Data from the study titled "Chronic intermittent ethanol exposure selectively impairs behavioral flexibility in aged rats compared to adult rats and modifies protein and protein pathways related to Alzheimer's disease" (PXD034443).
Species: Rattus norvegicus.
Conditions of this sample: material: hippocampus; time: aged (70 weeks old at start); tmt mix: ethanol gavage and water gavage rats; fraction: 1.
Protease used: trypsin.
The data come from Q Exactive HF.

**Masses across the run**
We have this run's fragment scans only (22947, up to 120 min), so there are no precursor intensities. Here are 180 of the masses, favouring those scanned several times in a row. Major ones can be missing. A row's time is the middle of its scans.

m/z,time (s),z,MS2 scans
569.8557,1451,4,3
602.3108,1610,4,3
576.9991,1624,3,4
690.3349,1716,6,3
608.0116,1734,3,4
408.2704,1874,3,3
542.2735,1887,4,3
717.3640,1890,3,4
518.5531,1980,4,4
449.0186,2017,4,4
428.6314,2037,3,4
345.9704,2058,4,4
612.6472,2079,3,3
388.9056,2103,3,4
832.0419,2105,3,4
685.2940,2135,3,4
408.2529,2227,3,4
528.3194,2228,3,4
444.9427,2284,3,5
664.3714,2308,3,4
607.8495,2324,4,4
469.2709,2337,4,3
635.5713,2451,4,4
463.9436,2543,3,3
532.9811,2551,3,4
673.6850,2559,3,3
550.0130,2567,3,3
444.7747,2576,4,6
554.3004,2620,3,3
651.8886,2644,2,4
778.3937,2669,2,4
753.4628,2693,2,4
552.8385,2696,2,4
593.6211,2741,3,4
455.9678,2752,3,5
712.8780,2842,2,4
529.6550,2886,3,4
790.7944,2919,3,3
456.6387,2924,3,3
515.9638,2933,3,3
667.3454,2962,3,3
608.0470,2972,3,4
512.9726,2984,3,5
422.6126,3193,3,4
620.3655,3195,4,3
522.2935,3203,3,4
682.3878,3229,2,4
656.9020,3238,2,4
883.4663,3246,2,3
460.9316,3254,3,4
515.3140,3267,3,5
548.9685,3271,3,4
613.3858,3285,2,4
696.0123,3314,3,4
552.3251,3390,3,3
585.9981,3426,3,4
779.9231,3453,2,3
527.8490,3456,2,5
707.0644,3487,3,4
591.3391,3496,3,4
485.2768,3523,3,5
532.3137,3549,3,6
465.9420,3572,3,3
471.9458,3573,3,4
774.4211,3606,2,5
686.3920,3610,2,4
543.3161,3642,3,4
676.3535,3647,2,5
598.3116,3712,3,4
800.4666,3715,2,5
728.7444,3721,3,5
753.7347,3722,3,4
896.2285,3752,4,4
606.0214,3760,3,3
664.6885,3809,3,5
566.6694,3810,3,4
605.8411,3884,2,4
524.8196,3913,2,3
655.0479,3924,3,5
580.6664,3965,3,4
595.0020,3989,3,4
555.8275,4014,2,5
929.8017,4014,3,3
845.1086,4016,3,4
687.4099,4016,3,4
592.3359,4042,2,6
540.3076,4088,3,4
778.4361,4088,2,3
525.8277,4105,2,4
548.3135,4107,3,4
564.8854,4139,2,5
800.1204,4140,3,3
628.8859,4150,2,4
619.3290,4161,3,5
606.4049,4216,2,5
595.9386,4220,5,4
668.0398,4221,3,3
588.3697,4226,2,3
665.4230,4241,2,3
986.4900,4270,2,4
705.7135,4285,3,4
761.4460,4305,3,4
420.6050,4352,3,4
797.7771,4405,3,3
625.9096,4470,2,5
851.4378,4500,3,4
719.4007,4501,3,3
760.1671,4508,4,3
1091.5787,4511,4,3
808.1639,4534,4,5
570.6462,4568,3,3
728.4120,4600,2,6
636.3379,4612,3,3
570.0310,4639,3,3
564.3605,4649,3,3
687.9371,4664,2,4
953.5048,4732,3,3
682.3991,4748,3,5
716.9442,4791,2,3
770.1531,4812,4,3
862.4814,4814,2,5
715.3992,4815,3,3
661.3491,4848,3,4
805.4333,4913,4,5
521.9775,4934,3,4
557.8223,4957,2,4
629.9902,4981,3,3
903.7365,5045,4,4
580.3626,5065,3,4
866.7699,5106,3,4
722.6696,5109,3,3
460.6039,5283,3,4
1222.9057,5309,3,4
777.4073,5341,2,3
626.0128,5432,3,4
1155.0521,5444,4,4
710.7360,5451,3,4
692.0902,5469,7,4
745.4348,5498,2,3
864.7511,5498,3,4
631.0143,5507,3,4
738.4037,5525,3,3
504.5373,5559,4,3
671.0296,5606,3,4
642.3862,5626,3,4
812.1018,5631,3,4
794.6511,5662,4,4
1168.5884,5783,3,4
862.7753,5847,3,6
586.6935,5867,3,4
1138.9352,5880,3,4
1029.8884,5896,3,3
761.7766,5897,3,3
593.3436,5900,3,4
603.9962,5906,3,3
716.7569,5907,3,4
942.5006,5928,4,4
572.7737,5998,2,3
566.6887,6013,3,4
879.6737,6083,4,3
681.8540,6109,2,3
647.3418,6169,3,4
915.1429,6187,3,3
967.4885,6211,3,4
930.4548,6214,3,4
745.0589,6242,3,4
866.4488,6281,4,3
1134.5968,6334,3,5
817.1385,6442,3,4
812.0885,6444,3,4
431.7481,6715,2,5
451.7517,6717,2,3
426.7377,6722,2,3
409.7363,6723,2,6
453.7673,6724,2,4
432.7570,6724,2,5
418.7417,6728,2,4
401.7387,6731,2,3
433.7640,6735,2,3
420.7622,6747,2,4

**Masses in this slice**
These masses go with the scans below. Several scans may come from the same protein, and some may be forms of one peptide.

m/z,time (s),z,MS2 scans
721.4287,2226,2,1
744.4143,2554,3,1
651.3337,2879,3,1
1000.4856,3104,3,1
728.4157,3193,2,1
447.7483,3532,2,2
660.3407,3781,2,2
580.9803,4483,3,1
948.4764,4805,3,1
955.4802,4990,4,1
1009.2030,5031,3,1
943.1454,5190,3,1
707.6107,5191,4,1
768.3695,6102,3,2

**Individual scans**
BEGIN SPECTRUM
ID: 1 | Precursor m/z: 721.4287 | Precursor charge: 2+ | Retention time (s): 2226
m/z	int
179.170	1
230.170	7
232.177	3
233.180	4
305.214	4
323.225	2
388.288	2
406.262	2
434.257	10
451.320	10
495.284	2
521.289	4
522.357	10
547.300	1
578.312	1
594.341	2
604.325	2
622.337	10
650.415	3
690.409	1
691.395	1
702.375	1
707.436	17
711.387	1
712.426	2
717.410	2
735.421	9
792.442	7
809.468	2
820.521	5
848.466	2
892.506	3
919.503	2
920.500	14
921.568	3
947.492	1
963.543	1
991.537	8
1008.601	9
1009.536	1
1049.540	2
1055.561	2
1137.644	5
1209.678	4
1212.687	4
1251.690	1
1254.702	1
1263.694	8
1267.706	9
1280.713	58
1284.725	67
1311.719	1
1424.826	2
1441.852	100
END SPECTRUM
Ions assigned:
451.320 y1
522.357 y2
650.415 y3
707.436 y4
820.521 y5
921.568 y6
1008.601 y7
434.257 b1
521.289 b2
622.337 b3
735.421 b4
792.442 b5
920.500 b6
991.537 b7
690.409 y4-NH3
604.325 b3-H2O
717.410 b4-H2O
406.262 a1
594.341 a3
892.506 a6
963.543 a7
712.426 p-H2O^2+
1441.852 p
305.214 tag ion
Possible peptides:
1. (tmtpro)-ESTLGQAK(tmtpro) (almost certain, 99%)
From: Protein deacetylase HDAC6 (Hdac6, A0A8I6GM68)

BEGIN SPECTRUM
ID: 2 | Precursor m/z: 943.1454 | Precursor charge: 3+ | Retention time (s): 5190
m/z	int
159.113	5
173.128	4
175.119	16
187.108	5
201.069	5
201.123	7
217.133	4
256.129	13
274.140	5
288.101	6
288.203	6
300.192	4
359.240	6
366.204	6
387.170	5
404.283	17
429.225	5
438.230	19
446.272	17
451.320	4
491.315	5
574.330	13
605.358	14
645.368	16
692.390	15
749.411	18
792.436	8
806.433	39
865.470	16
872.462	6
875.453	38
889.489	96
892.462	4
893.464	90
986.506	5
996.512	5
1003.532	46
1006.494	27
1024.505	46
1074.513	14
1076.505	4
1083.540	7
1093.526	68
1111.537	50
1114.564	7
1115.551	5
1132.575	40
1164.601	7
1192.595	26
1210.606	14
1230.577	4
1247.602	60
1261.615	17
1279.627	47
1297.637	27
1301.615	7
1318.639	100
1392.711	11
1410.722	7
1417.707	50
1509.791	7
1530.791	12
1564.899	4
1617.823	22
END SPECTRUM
Ions assigned:
175.119 y1
288.203 y2
359.240 y3
446.272 y4
574.330 y5
645.368 y6
792.436 y7
889.489 y8
1003.532 y9
1132.575 y10
1247.602 y11
1318.639 y12
1417.707 y13
1530.791 y14
1617.823 y15
404.283 b1
491.315 b2
605.358 b3
692.390 b4
749.411 b5
806.433 b6
893.464 b7
1024.505 b8
1111.537 b9
1210.606 b10
1297.637 b11
1410.722 b12
1509.791 b13
872.462 y8-NH3
986.506 y9-NH3
1114.564 y10-H2O
1115.551 y10-NH3
1230.577 y11-NH3
1301.615 y12-NH3
875.453 b7-H2O
1006.494 b8-H2O
1093.526 b9-H2O
1192.595 b10-H2O
1279.627 b11-H2O
1392.711 b12-H2O
865.470 a7
996.512 a8
1083.540 a9
159.113 SV-CO internal
173.128 SL-CO internal
187.108 SV internal
201.123 SL internal
256.129 SVS-H2O internal
274.140 SVS internal
300.192 VSL internal
Possible peptides:
1. (tmtpro)-VSNSGGSMSVSLVADENPFAQSALR (almost certain, 99%)
From: Gelsolin (Gsn, Q68FP1)

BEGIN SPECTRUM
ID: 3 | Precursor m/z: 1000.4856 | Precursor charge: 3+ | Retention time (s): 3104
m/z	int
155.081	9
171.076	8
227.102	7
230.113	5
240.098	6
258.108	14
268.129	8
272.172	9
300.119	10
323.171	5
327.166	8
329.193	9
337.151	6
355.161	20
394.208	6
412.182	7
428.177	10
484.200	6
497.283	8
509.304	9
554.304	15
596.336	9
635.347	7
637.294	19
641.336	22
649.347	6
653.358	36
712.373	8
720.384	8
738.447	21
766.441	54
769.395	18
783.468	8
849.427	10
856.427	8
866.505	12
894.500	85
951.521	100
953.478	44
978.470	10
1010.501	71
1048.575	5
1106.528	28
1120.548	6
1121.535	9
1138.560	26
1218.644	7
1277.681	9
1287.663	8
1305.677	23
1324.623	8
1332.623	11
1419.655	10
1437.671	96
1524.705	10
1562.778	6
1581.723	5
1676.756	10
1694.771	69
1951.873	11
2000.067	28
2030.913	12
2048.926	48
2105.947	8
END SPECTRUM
Ions assigned:
272.172 y2
329.193 y3
497.283 y5
554.304 y6
641.336 y7
712.373 y8
769.395 y9
856.427 y10
953.478 y11
1010.501 y12
1138.560 y13
1324.623 y15
1437.671 y16
1524.705 y17
1581.723 y18
1694.771 y19
1951.873 y22
2048.926 y23
2105.947 y24
509.304 b2
596.336 b3
653.358 b4
766.441 b5
894.500 b6
951.521 b7
1048.575 b8
1218.644 b10
1305.677 b11
1562.778 b14
1120.548 y13-H2O
1121.535 y13-NH3
1419.655 y16-H2O
1676.756 y19-H2O
2030.913 y23-H2O
635.347 b4-H2O
1287.663 b11-H2O
738.447 a5
866.505 a6
1277.681 a11
155.081 GP internal
171.076 P(ox)G internal
230.113 EQ-CO internal
240.098 EQ-H2O internal
258.108 EQ internal
268.129 GPP(ox) internal
300.119 P(ox)GE internal
323.171 PAGP internal
355.161 PP(ox)GS internal
412.182 EQGP internal
428.177 P(ox)GEQ internal
Possible peptides:
1. (tmtpro)-GFSGLQGPP(ox)GSP(ox)GSP(ox)GEQGPSGASGPAGPR (more likely than not, 75%)
From: Collagen alpha-1(I) chain (Col1a1, P02454), if the peptide is right

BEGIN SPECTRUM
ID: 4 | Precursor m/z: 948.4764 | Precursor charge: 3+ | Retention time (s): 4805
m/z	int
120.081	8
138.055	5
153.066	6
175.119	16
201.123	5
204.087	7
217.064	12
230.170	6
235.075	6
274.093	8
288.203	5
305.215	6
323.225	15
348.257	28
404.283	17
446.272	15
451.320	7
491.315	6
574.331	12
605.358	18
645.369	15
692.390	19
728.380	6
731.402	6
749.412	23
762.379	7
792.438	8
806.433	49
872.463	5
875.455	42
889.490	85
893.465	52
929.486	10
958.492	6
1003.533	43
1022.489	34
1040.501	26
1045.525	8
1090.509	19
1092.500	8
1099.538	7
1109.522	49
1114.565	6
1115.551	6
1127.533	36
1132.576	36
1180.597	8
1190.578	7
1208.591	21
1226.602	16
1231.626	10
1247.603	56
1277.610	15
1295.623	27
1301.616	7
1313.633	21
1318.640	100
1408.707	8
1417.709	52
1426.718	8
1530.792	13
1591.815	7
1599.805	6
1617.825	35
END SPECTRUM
Compared with scan 2, this peptide measures about 15.99 Da heavier. The peaks in common include that scan's y8, y9, y10, y11, y12, y13, y14 and y15. Moved by the same mass: that scan's b8 to 1040.501, b9 to 1127.533, b10 to 1226.602, b11 to 1313.633, b12 to 1426.718.
Ions assigned:
175.119 y1
288.203 y2
446.272 y4
574.331 y5
645.369 y6
792.438 y7
889.490 y8
1003.533 y9
1132.576 y10
1247.603 y11
1318.640 y12
1417.709 y13
1530.792 y14
1617.825 y15
404.283 b1
491.315 b2
605.358 b3
692.390 b4
749.412 b5
806.433 b6
893.465 b7
1040.501 b8
1127.533 b9
1226.602 b10
1313.633 b11
1426.718 b12
872.463 y8-NH3
1114.565 y10-H2O
1115.551 y10-NH3
1301.616 y12-NH3
1599.805 y15-H2O
731.402 b5-H2O
875.455 b7-H2O
1022.489 b8-H2O
1109.522 b9-H2O
1208.591 b10-H2O
1295.623 b11-H2O
1408.707 b12-H2O
1099.538 a9
201.123 SL internal
217.064 SM(ox)-H2O internal
235.075 SM(ox) internal
120.081 immonium F
305.215 tag ion
Possible peptides:
1. (tmtpro)-VSNSGGSM(ox)SVSLVADENPFAQSALR (almost certain, 99%)
From: Gelsolin (Gsn, Q68FP1)

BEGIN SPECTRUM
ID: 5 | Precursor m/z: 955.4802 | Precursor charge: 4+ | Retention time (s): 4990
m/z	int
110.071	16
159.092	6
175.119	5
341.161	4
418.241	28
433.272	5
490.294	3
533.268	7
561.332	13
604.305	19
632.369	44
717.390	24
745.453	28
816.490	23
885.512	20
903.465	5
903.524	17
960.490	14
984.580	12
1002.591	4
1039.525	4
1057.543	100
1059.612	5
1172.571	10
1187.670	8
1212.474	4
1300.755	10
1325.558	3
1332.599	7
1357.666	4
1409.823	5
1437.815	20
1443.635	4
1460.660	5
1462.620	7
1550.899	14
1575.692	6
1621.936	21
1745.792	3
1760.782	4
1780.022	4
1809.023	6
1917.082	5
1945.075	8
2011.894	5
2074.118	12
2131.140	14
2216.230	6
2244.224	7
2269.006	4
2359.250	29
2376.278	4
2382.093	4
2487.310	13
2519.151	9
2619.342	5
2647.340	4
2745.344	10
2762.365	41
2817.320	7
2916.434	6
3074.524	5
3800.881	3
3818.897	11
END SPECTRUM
Ions assigned:
175.119 y1
418.241 y4
533.268 y5
604.305 y6
717.390 y7
903.465 y8
960.490 y9
1057.543 y10
1172.571 y11
1332.599 y12
1460.660 y13
1575.692 y14
1745.792 y16
2011.894 y18
2269.006 y20
2382.093 y21
2519.151 y22
2817.320 y25
433.272 b1
490.294 b2
561.332 b3
632.369 b4
745.453 b5
816.490 b6
903.524 b7
1002.591 b8
1059.612 b9
1187.670 b10
1300.755 b11
1437.815 b12
1550.899 b13
1621.936 b14
1945.075 b16
2074.118 b17
2131.140 b18
2244.224 b19
2359.250 b20
2487.310 b21
2647.340 b22
2762.365 b23
2916.434 b25
1039.525 y10-H2O
1443.635 y13-NH3
885.512 b7-H2O
984.580 b8-H2O
2745.344 b23-NH3
1409.823 a12
1917.082 a16
2216.230 a19
2619.342 a22
3818.897 p
341.161 PGW internal
110.071 immonium H
159.092 immonium W
Possible peptides:
1. (tmtpro)-QGAALASVGQLHLAWHEGLDQC(cam)DPGWLADGSVR (almost certain, 99%)
From: Neurocan core protein (Ncan, P55067)

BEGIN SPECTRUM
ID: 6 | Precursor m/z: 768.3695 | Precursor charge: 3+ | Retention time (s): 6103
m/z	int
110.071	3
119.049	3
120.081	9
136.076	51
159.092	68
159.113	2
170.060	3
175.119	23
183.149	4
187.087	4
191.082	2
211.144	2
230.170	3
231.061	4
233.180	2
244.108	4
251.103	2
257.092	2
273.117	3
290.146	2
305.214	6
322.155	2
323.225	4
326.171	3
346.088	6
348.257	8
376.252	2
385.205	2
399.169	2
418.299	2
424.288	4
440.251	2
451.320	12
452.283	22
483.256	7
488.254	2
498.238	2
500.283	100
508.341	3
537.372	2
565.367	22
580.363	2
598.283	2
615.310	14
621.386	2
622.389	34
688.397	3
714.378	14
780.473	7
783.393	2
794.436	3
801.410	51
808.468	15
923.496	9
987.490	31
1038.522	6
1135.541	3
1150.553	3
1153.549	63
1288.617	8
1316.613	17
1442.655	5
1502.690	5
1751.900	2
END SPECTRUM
Ions assigned:
175.119 y1
290.146 y2
500.283 y4
615.310 y5
714.378 y6
801.410 y7
987.490 y8
1150.553 y9
452.283 b1
565.367 b2
622.389 b3
808.468 b4
923.496 b5
1038.522 b6
1153.549 b7
1316.613 b8
1502.690 b9
273.117 y2-NH3
483.256 y4-NH3
598.283 y5-NH3
783.393 y7-H2O
1135.541 b7-H2O
424.288 a1
537.372 a2
780.473 a4
1288.617 a8
183.149 PL-CO internal
211.144 PL internal
231.061 DD internal
244.108 GW internal
326.171 DPL internal
346.088 DDD internal
120.081 immonium F
136.076 immonium Y
159.092 immonium W
305.214 tag ion
Possible peptides:
1. (tmtpro)-FLGWDDDYWSVDPLDR (almost certain, 99%)
From: Gelsolin (Gsn, Q68FP1)

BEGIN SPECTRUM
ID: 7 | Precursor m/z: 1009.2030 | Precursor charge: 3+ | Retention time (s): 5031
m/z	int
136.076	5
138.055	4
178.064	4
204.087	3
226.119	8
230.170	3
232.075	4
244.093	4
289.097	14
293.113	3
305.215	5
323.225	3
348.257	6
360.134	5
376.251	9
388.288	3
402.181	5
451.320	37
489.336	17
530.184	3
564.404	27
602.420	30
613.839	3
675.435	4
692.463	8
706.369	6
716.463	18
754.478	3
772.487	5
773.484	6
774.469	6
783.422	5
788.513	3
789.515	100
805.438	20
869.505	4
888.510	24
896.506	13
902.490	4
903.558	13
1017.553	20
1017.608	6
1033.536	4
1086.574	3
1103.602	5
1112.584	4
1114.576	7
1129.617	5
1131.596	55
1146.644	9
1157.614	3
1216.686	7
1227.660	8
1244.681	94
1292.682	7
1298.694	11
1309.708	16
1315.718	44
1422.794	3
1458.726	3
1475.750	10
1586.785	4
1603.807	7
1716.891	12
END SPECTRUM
Ions assigned:
451.320 y1
564.404 y2
692.463 y3
789.515 y4
903.558 y5
1017.608 y6
1146.644 y7
1309.708 y8
1422.794 y9
376.251 b1
489.336 b2
602.420 b3
716.463 b4
773.484 b5
888.510 b6
1017.553 b7
1131.596 b8
1244.681 b9
1315.718 b10
1475.750 b11
1603.807 b12
1716.891 b13
675.435 y3-NH3
772.487 y4-NH3
1129.617 y7-NH3
1292.682 y8-NH3
1114.576 b8-NH3
1227.660 b9-NH3
1298.694 b10-NH3
1458.726 b11-NH3
1586.785 b12-NH3
348.257 a1
1103.602 a8
1216.686 a9
226.119 PQ internal
232.075 AC(cam) internal
244.093 EN internal
289.097 C(cam)Q internal
293.113 YE internal
360.134 AC(cam)Q internal
402.181 C(cam)QI internal
136.076 immonium Y
305.215 tag ion
Possible peptides:
1. (tmtpro)-ALINGDENLAC(cam)QIYENNPQLK(tmtpro) (almost certain, 99%)
From: Ankyrin repeat and IBR domain-containing protein 1 (Ankib1, D4A731)

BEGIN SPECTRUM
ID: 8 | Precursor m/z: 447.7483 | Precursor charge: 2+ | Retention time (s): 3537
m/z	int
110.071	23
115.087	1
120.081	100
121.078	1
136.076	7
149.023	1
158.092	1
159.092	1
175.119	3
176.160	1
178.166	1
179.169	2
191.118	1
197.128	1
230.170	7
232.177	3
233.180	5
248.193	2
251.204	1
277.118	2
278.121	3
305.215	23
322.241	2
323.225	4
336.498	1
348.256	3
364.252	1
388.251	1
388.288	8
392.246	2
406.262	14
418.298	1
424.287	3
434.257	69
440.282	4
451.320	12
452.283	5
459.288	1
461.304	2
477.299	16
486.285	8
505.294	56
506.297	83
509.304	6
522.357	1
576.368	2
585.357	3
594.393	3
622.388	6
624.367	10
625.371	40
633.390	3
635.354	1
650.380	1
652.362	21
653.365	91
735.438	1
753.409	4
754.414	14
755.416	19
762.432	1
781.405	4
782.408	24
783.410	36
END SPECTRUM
Ions assigned: nothing assigned
Possible peptides: unknown

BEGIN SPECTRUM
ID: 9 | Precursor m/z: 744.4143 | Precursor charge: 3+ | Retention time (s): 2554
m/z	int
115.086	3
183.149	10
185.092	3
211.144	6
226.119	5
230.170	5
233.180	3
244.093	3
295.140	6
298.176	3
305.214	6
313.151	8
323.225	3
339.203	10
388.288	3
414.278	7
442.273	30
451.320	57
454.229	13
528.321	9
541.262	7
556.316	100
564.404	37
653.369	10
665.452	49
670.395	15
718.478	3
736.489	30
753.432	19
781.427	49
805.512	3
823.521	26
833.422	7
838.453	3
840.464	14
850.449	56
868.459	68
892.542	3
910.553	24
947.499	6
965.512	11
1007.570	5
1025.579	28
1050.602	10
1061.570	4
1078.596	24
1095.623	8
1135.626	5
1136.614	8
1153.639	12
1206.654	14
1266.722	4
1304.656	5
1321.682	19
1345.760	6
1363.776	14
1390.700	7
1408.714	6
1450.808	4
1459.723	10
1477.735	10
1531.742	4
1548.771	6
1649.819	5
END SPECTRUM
Ions assigned:
451.320 y1
564.404 y2
665.452 y3
736.489 y4
823.521 y5
910.553 y6
1025.579 y7
1153.639 y8
1266.722 y9
1363.776 y10
1450.808 y11
442.273 b1
556.316 b2
653.369 b3
781.427 b4
868.459 b5
965.512 b6
1078.596 b7
1206.654 b8
1321.682 b9
1408.714 b10
718.478 y4-H2O
805.512 y5-H2O
892.542 y6-H2O
1007.570 y7-H2O
1135.626 y8-H2O
1136.614 y8-NH3
1345.760 y10-H2O
850.449 b5-H2O
947.499 b6-H2O
1061.570 b7-NH3
1304.656 b9-NH3
1390.700 b10-H2O
1477.735 b11-H2O
1548.771 b12-H2O
1649.819 b13-H2O
414.278 a1
528.321 a2
753.432 a4
840.464 a5
1050.602 a7
183.149 PL-CO internal
185.092 SP internal
211.144 PL internal
226.119 PQ internal
244.093 QD internal
295.140 PQS-H2O internal
298.176 SPL internal
313.151 PQS internal
339.203 PLQ internal
454.229 PLQD internal
541.262 PLQDS internal
305.214 tag ion
Possible peptides:
1. (tmtpro)-HNPQSPLQDSSATLK(tmtpro) (almost certain, 99%)
From: Protein deacetylase HDAC6 (Hdac6, A0A8I6GM68)

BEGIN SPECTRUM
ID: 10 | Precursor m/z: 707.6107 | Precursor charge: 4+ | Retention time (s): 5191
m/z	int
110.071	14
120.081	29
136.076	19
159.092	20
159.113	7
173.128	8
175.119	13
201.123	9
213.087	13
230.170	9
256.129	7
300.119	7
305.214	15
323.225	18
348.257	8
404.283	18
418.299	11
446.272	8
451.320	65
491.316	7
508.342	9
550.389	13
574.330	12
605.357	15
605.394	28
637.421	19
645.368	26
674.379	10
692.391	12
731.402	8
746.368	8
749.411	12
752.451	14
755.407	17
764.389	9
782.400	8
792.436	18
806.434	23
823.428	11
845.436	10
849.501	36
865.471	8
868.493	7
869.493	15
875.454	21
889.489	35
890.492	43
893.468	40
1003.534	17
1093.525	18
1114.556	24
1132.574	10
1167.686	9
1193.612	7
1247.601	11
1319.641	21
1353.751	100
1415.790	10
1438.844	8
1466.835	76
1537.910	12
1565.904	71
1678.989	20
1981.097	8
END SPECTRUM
The same neutral mass as scan 2, in a different charge state and at about the same time. The peaks in common include that scan's y4, y5, y6, y7, y8, y9, y10 and y11.
Ions assigned:
175.119 y1
446.272 y4
574.330 y5
645.368 y6
792.436 y7
889.489 y8
1003.534 y9
1132.574 y10
1247.601 y11
404.283 b1
491.316 b2
605.357 b3
692.391 b4
749.411 b5
806.434 b6
893.468 b7
1114.556 y10-H2O
674.379 b4-H2O
731.402 b5-H2O
875.454 b7-H2O
1093.525 b9-H2O
865.471 a7
120.081 immonium F
305.214 tag ion
Possible peptides:
1. (tmtpro)-VSNSGGSMSVSLVADENPFAQSALR (almost certain, 99%)
From: Gelsolin (Gsn, Q68FP1)

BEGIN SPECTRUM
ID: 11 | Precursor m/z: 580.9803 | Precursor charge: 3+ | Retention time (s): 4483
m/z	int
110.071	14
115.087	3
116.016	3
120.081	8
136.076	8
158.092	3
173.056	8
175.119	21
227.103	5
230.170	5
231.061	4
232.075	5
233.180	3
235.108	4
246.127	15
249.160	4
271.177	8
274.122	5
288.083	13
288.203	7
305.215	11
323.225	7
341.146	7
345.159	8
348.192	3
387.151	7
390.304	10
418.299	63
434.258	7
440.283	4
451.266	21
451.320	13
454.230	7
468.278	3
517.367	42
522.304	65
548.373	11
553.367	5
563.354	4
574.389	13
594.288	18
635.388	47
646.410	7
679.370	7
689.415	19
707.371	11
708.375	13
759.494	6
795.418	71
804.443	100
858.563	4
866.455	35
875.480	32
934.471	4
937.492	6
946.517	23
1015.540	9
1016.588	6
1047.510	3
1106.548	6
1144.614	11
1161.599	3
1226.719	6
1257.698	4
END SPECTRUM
Ions assigned:
175.119 y1
288.203 y2
451.266 y3
522.304 y4
635.388 y5
795.418 y6
866.455 y7
937.492 y8
418.299 b1
517.367 b2
574.389 b3
689.415 b4
804.443 b5
875.480 b6
946.517 b7
1106.548 b8
158.092 y1-NH3
271.177 y2-NH3
390.304 a1
173.056 GD internal
231.061 DD internal
232.075 AC(cam) internal
235.108 AY internal
246.127 C(cam)I-CO internal
274.122 C(cam)I internal
288.083 GDD internal
345.159 AC(cam)I internal
348.192 IAY internal
387.151 VGDD internal
136.076 immonium Y
305.215 tag ion
Possible peptides:
1. (tmtpro)-LVGDDAAC(cam)IAYIR (almost certain, 99%)
From: Calcium/calmodulin-dependent protein kinase type II subunit delta (Camk2d, P15791)

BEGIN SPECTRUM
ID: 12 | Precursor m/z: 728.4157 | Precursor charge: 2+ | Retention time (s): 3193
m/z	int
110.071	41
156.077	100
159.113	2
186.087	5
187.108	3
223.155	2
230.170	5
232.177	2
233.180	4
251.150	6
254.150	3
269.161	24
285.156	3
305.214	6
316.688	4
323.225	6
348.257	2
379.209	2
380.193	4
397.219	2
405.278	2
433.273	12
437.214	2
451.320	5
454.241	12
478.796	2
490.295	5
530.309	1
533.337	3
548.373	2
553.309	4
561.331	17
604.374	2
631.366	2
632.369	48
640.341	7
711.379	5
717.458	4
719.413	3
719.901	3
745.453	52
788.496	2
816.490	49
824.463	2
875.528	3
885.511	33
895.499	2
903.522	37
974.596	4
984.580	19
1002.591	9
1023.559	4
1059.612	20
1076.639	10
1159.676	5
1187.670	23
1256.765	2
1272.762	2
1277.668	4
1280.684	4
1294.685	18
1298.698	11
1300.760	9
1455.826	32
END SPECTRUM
Relative to scan 5, the neutral mass is about 2363.07 Da lighter. The peaks in common include scan 5's b4, b5, b6, b7, b8, b9, b10 and b11. Shifted by that mass: that scan's y22 to 156.077 (y1 here), y25 to 454.241 (y4 here).
Ions assigned:
156.077 y1
269.161 y2
397.219 y3
454.241 y4
553.309 y5
640.341 y6
711.379 y7
824.463 y8
895.499 y9
1023.559 y11
433.273 b1
490.295 b2
561.331 b3
632.369 b4
745.453 b5
816.490 b6
903.522 b7
1002.591 b8
1059.612 b9
1187.670 b10
1300.760 b11
251.150 y2-H2O
379.209 y3-H2O
380.193 y3-NH3
437.214 y4-NH3
885.511 b7-H2O
984.580 b8-H2O
405.278 a1
533.337 a3
604.374 a4
717.458 a5
788.496 a6
875.528 a7
974.596 a8
1159.676 a10
1272.762 a11
719.413 p-H2O^2+
719.901 p-NH3^2+
1455.826 p
159.113 SV-CO internal
186.087 GQ internal
187.108 SV internal
285.156 VGQ internal
110.071 immonium H
305.214 tag ion
Possible peptides:
1. (tmtpro)-QGAALASVGQLH (almost certain, 99%)
From: Neurocan core protein (Ncan, P55067)

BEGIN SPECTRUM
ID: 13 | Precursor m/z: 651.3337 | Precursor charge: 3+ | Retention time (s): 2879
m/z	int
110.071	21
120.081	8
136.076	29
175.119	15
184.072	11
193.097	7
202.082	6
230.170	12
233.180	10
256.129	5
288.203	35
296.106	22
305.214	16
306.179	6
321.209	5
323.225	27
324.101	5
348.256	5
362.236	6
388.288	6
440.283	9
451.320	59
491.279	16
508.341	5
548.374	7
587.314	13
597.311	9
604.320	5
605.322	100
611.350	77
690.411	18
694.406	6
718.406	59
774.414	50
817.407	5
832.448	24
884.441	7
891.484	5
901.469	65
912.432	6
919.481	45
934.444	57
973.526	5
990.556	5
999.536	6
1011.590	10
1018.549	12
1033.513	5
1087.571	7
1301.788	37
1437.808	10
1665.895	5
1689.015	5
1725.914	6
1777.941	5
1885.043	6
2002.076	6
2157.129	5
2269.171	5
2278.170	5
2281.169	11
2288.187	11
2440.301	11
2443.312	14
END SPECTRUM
Ions assigned:
451.320 y1
611.350 y2
306.179 y2^2+
774.414 y3
934.444 y4
1033.513 y5
362.236 b1
491.279 b2
605.322 b3
718.406 b4
832.448 b5
919.481 b6
1018.549 b7
587.314 b3-H2O
901.469 b6-H2O
690.411 a4
891.484 a6
990.556 a7
184.072 NS-H2O internal
202.082 NS internal
296.106 C(cam)Y-CO internal
324.101 C(cam)Y internal
136.076 immonium Y
305.214 tag ion
Possible peptides:
1. (tmtpro)-GENINSVC(cam)YC(cam)K(tmtpro) (almost certain, 99%)
From: Intraflagellar transport protein 140 homolog (Ift140, F1LY69)

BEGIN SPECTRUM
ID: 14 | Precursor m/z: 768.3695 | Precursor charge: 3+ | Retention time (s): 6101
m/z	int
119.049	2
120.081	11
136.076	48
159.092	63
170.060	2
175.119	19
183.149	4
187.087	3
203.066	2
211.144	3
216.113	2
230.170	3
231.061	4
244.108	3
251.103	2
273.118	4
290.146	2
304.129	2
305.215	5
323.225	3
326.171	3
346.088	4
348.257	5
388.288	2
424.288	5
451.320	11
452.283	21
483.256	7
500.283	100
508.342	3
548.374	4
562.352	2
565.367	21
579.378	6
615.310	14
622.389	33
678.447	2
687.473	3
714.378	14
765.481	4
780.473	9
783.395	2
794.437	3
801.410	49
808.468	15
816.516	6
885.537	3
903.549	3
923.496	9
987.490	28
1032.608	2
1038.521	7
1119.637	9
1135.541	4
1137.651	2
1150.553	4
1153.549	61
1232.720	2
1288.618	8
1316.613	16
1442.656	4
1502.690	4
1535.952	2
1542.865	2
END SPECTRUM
Same precursor as scan 6 and at about the same time. Shared peaks include scan 6's y1, y2, y4, y5, y6, y7, y8 and y9.
Ions assigned:
175.119 y1
290.146 y2
500.283 y4
615.310 y5
714.378 y6
801.410 y7
987.490 y8
1150.553 y9
452.283 b1
565.367 b2
622.389 b3
808.468 b4
923.496 b5
1038.521 b6
1153.549 b7
1316.613 b8
1502.690 b9
273.118 y2-NH3
483.256 y4-NH3
783.395 y7-H2O
1135.541 b7-H2O
424.288 a1
780.473 a4
1288.618 a8
183.149 PL-CO internal
203.066 DD-CO internal
211.144 PL internal
216.113 GW-CO internal
231.061 DD internal
244.108 GW internal
326.171 DPL internal
346.088 DDD internal
120.081 immonium F
136.076 immonium Y
159.092 immonium W
305.215 tag ion
Possible peptides:
1. (tmtpro)-FLGWDDDYWSVDPLDR (almost certain, 99%)
From: Gelsolin (Gsn, Q68FP1)

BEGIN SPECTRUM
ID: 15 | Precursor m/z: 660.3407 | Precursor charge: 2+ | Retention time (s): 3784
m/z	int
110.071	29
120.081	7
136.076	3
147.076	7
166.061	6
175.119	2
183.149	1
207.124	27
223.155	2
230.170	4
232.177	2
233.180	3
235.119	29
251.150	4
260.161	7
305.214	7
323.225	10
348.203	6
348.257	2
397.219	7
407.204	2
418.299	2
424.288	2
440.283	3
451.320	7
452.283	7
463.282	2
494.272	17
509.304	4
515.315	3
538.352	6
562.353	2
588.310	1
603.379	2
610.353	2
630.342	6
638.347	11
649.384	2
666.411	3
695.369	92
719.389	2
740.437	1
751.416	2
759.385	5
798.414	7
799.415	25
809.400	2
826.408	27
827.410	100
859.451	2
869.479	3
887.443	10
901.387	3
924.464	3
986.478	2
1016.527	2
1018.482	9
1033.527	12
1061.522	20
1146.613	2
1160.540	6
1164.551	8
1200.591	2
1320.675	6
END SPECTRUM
Ions assigned:
147.076 y1
260.161 y2
397.219 y3
494.272 y4
452.283 b1
509.304 b2
638.347 b3
695.369 b4
826.408 b5
424.288 a1
610.353 a3
798.414 a5
348.203 PHL internal
110.071 immonium H
120.081 immonium F
305.214 tag ion
Possible peptides:
1. (tmtpro)-FGEGMPHLQ (almost certain, 99%)
From: Protein deacetylase HDAC6 (Hdac6, A0A8I6GM68)

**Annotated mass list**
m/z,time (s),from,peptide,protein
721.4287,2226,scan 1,(tmtpro)-ESTLGQAK(tmtpro),Hdac6
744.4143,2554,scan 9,(tmtpro)-HNPQSPLQDSSATLK(tmtpro),Hdac6
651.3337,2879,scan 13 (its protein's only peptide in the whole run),(tmtpro)-GENINSVC(cam)YC(cam)K(tmtpro),Ift140 (rests on one peptide)
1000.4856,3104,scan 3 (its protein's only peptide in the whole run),(tmtpro)-GFSGLQGPP(ox)GSP(ox)GSP(ox)GEQGPSGASGPAGPR (uncertain),"Col1a1, if the peptide is right (rests on one peptide)"
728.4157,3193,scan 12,(tmtpro)-QGAALASVGQLH,Ncan
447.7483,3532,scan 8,not assigned,-
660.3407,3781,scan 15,(tmtpro)-FGEGMPHLQ,Hdac6
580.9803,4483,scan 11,(tmtpro)-LVGDDAAC(cam)IAYIR,Camk2d
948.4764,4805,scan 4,(tmtpro)-VSNSGGSM(ox)SVSLVADENPFAQSALR,Gsn
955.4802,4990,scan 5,(tmtpro)-QGAALASVGQLHLAWHEGLDQC(cam)DPGWLADGSVR,Ncan
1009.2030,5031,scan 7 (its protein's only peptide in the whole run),(tmtpro)-ALINGDENLAC(cam)QIYENNPQLK(tmtpro),Ankib1 (rests on one peptide)
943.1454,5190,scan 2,(tmtpro)-VSNSGGSMSVSLVADENPFAQSALR,Gsn
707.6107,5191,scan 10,(tmtpro)-VSNSGGSMSVSLVADENPFAQSALR,Gsn
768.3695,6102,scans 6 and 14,(tmtpro)-FLGWDDDYWSVDPLDR,Gsn

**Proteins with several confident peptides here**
- Scans 1, 9 and 15: 3 peptides of Protein deacetylase HDAC6 (Hdac6, A0A8I6GM68). These scans cover residues 17-31, 920-927 and 1175-1183 of its 1183 residues.
- Scans 2, 4, 6, 10 and 14: 2 peptides of Gelsolin (Gsn, Q68FP1). These scans cover residues 301-325 and 758-773 of its 780 residues.
- Scans 5 and 12: 2 peptides of Neurocan core protein (Ncan, P55067). These scans cover residues 282-314 of its 1257 residues.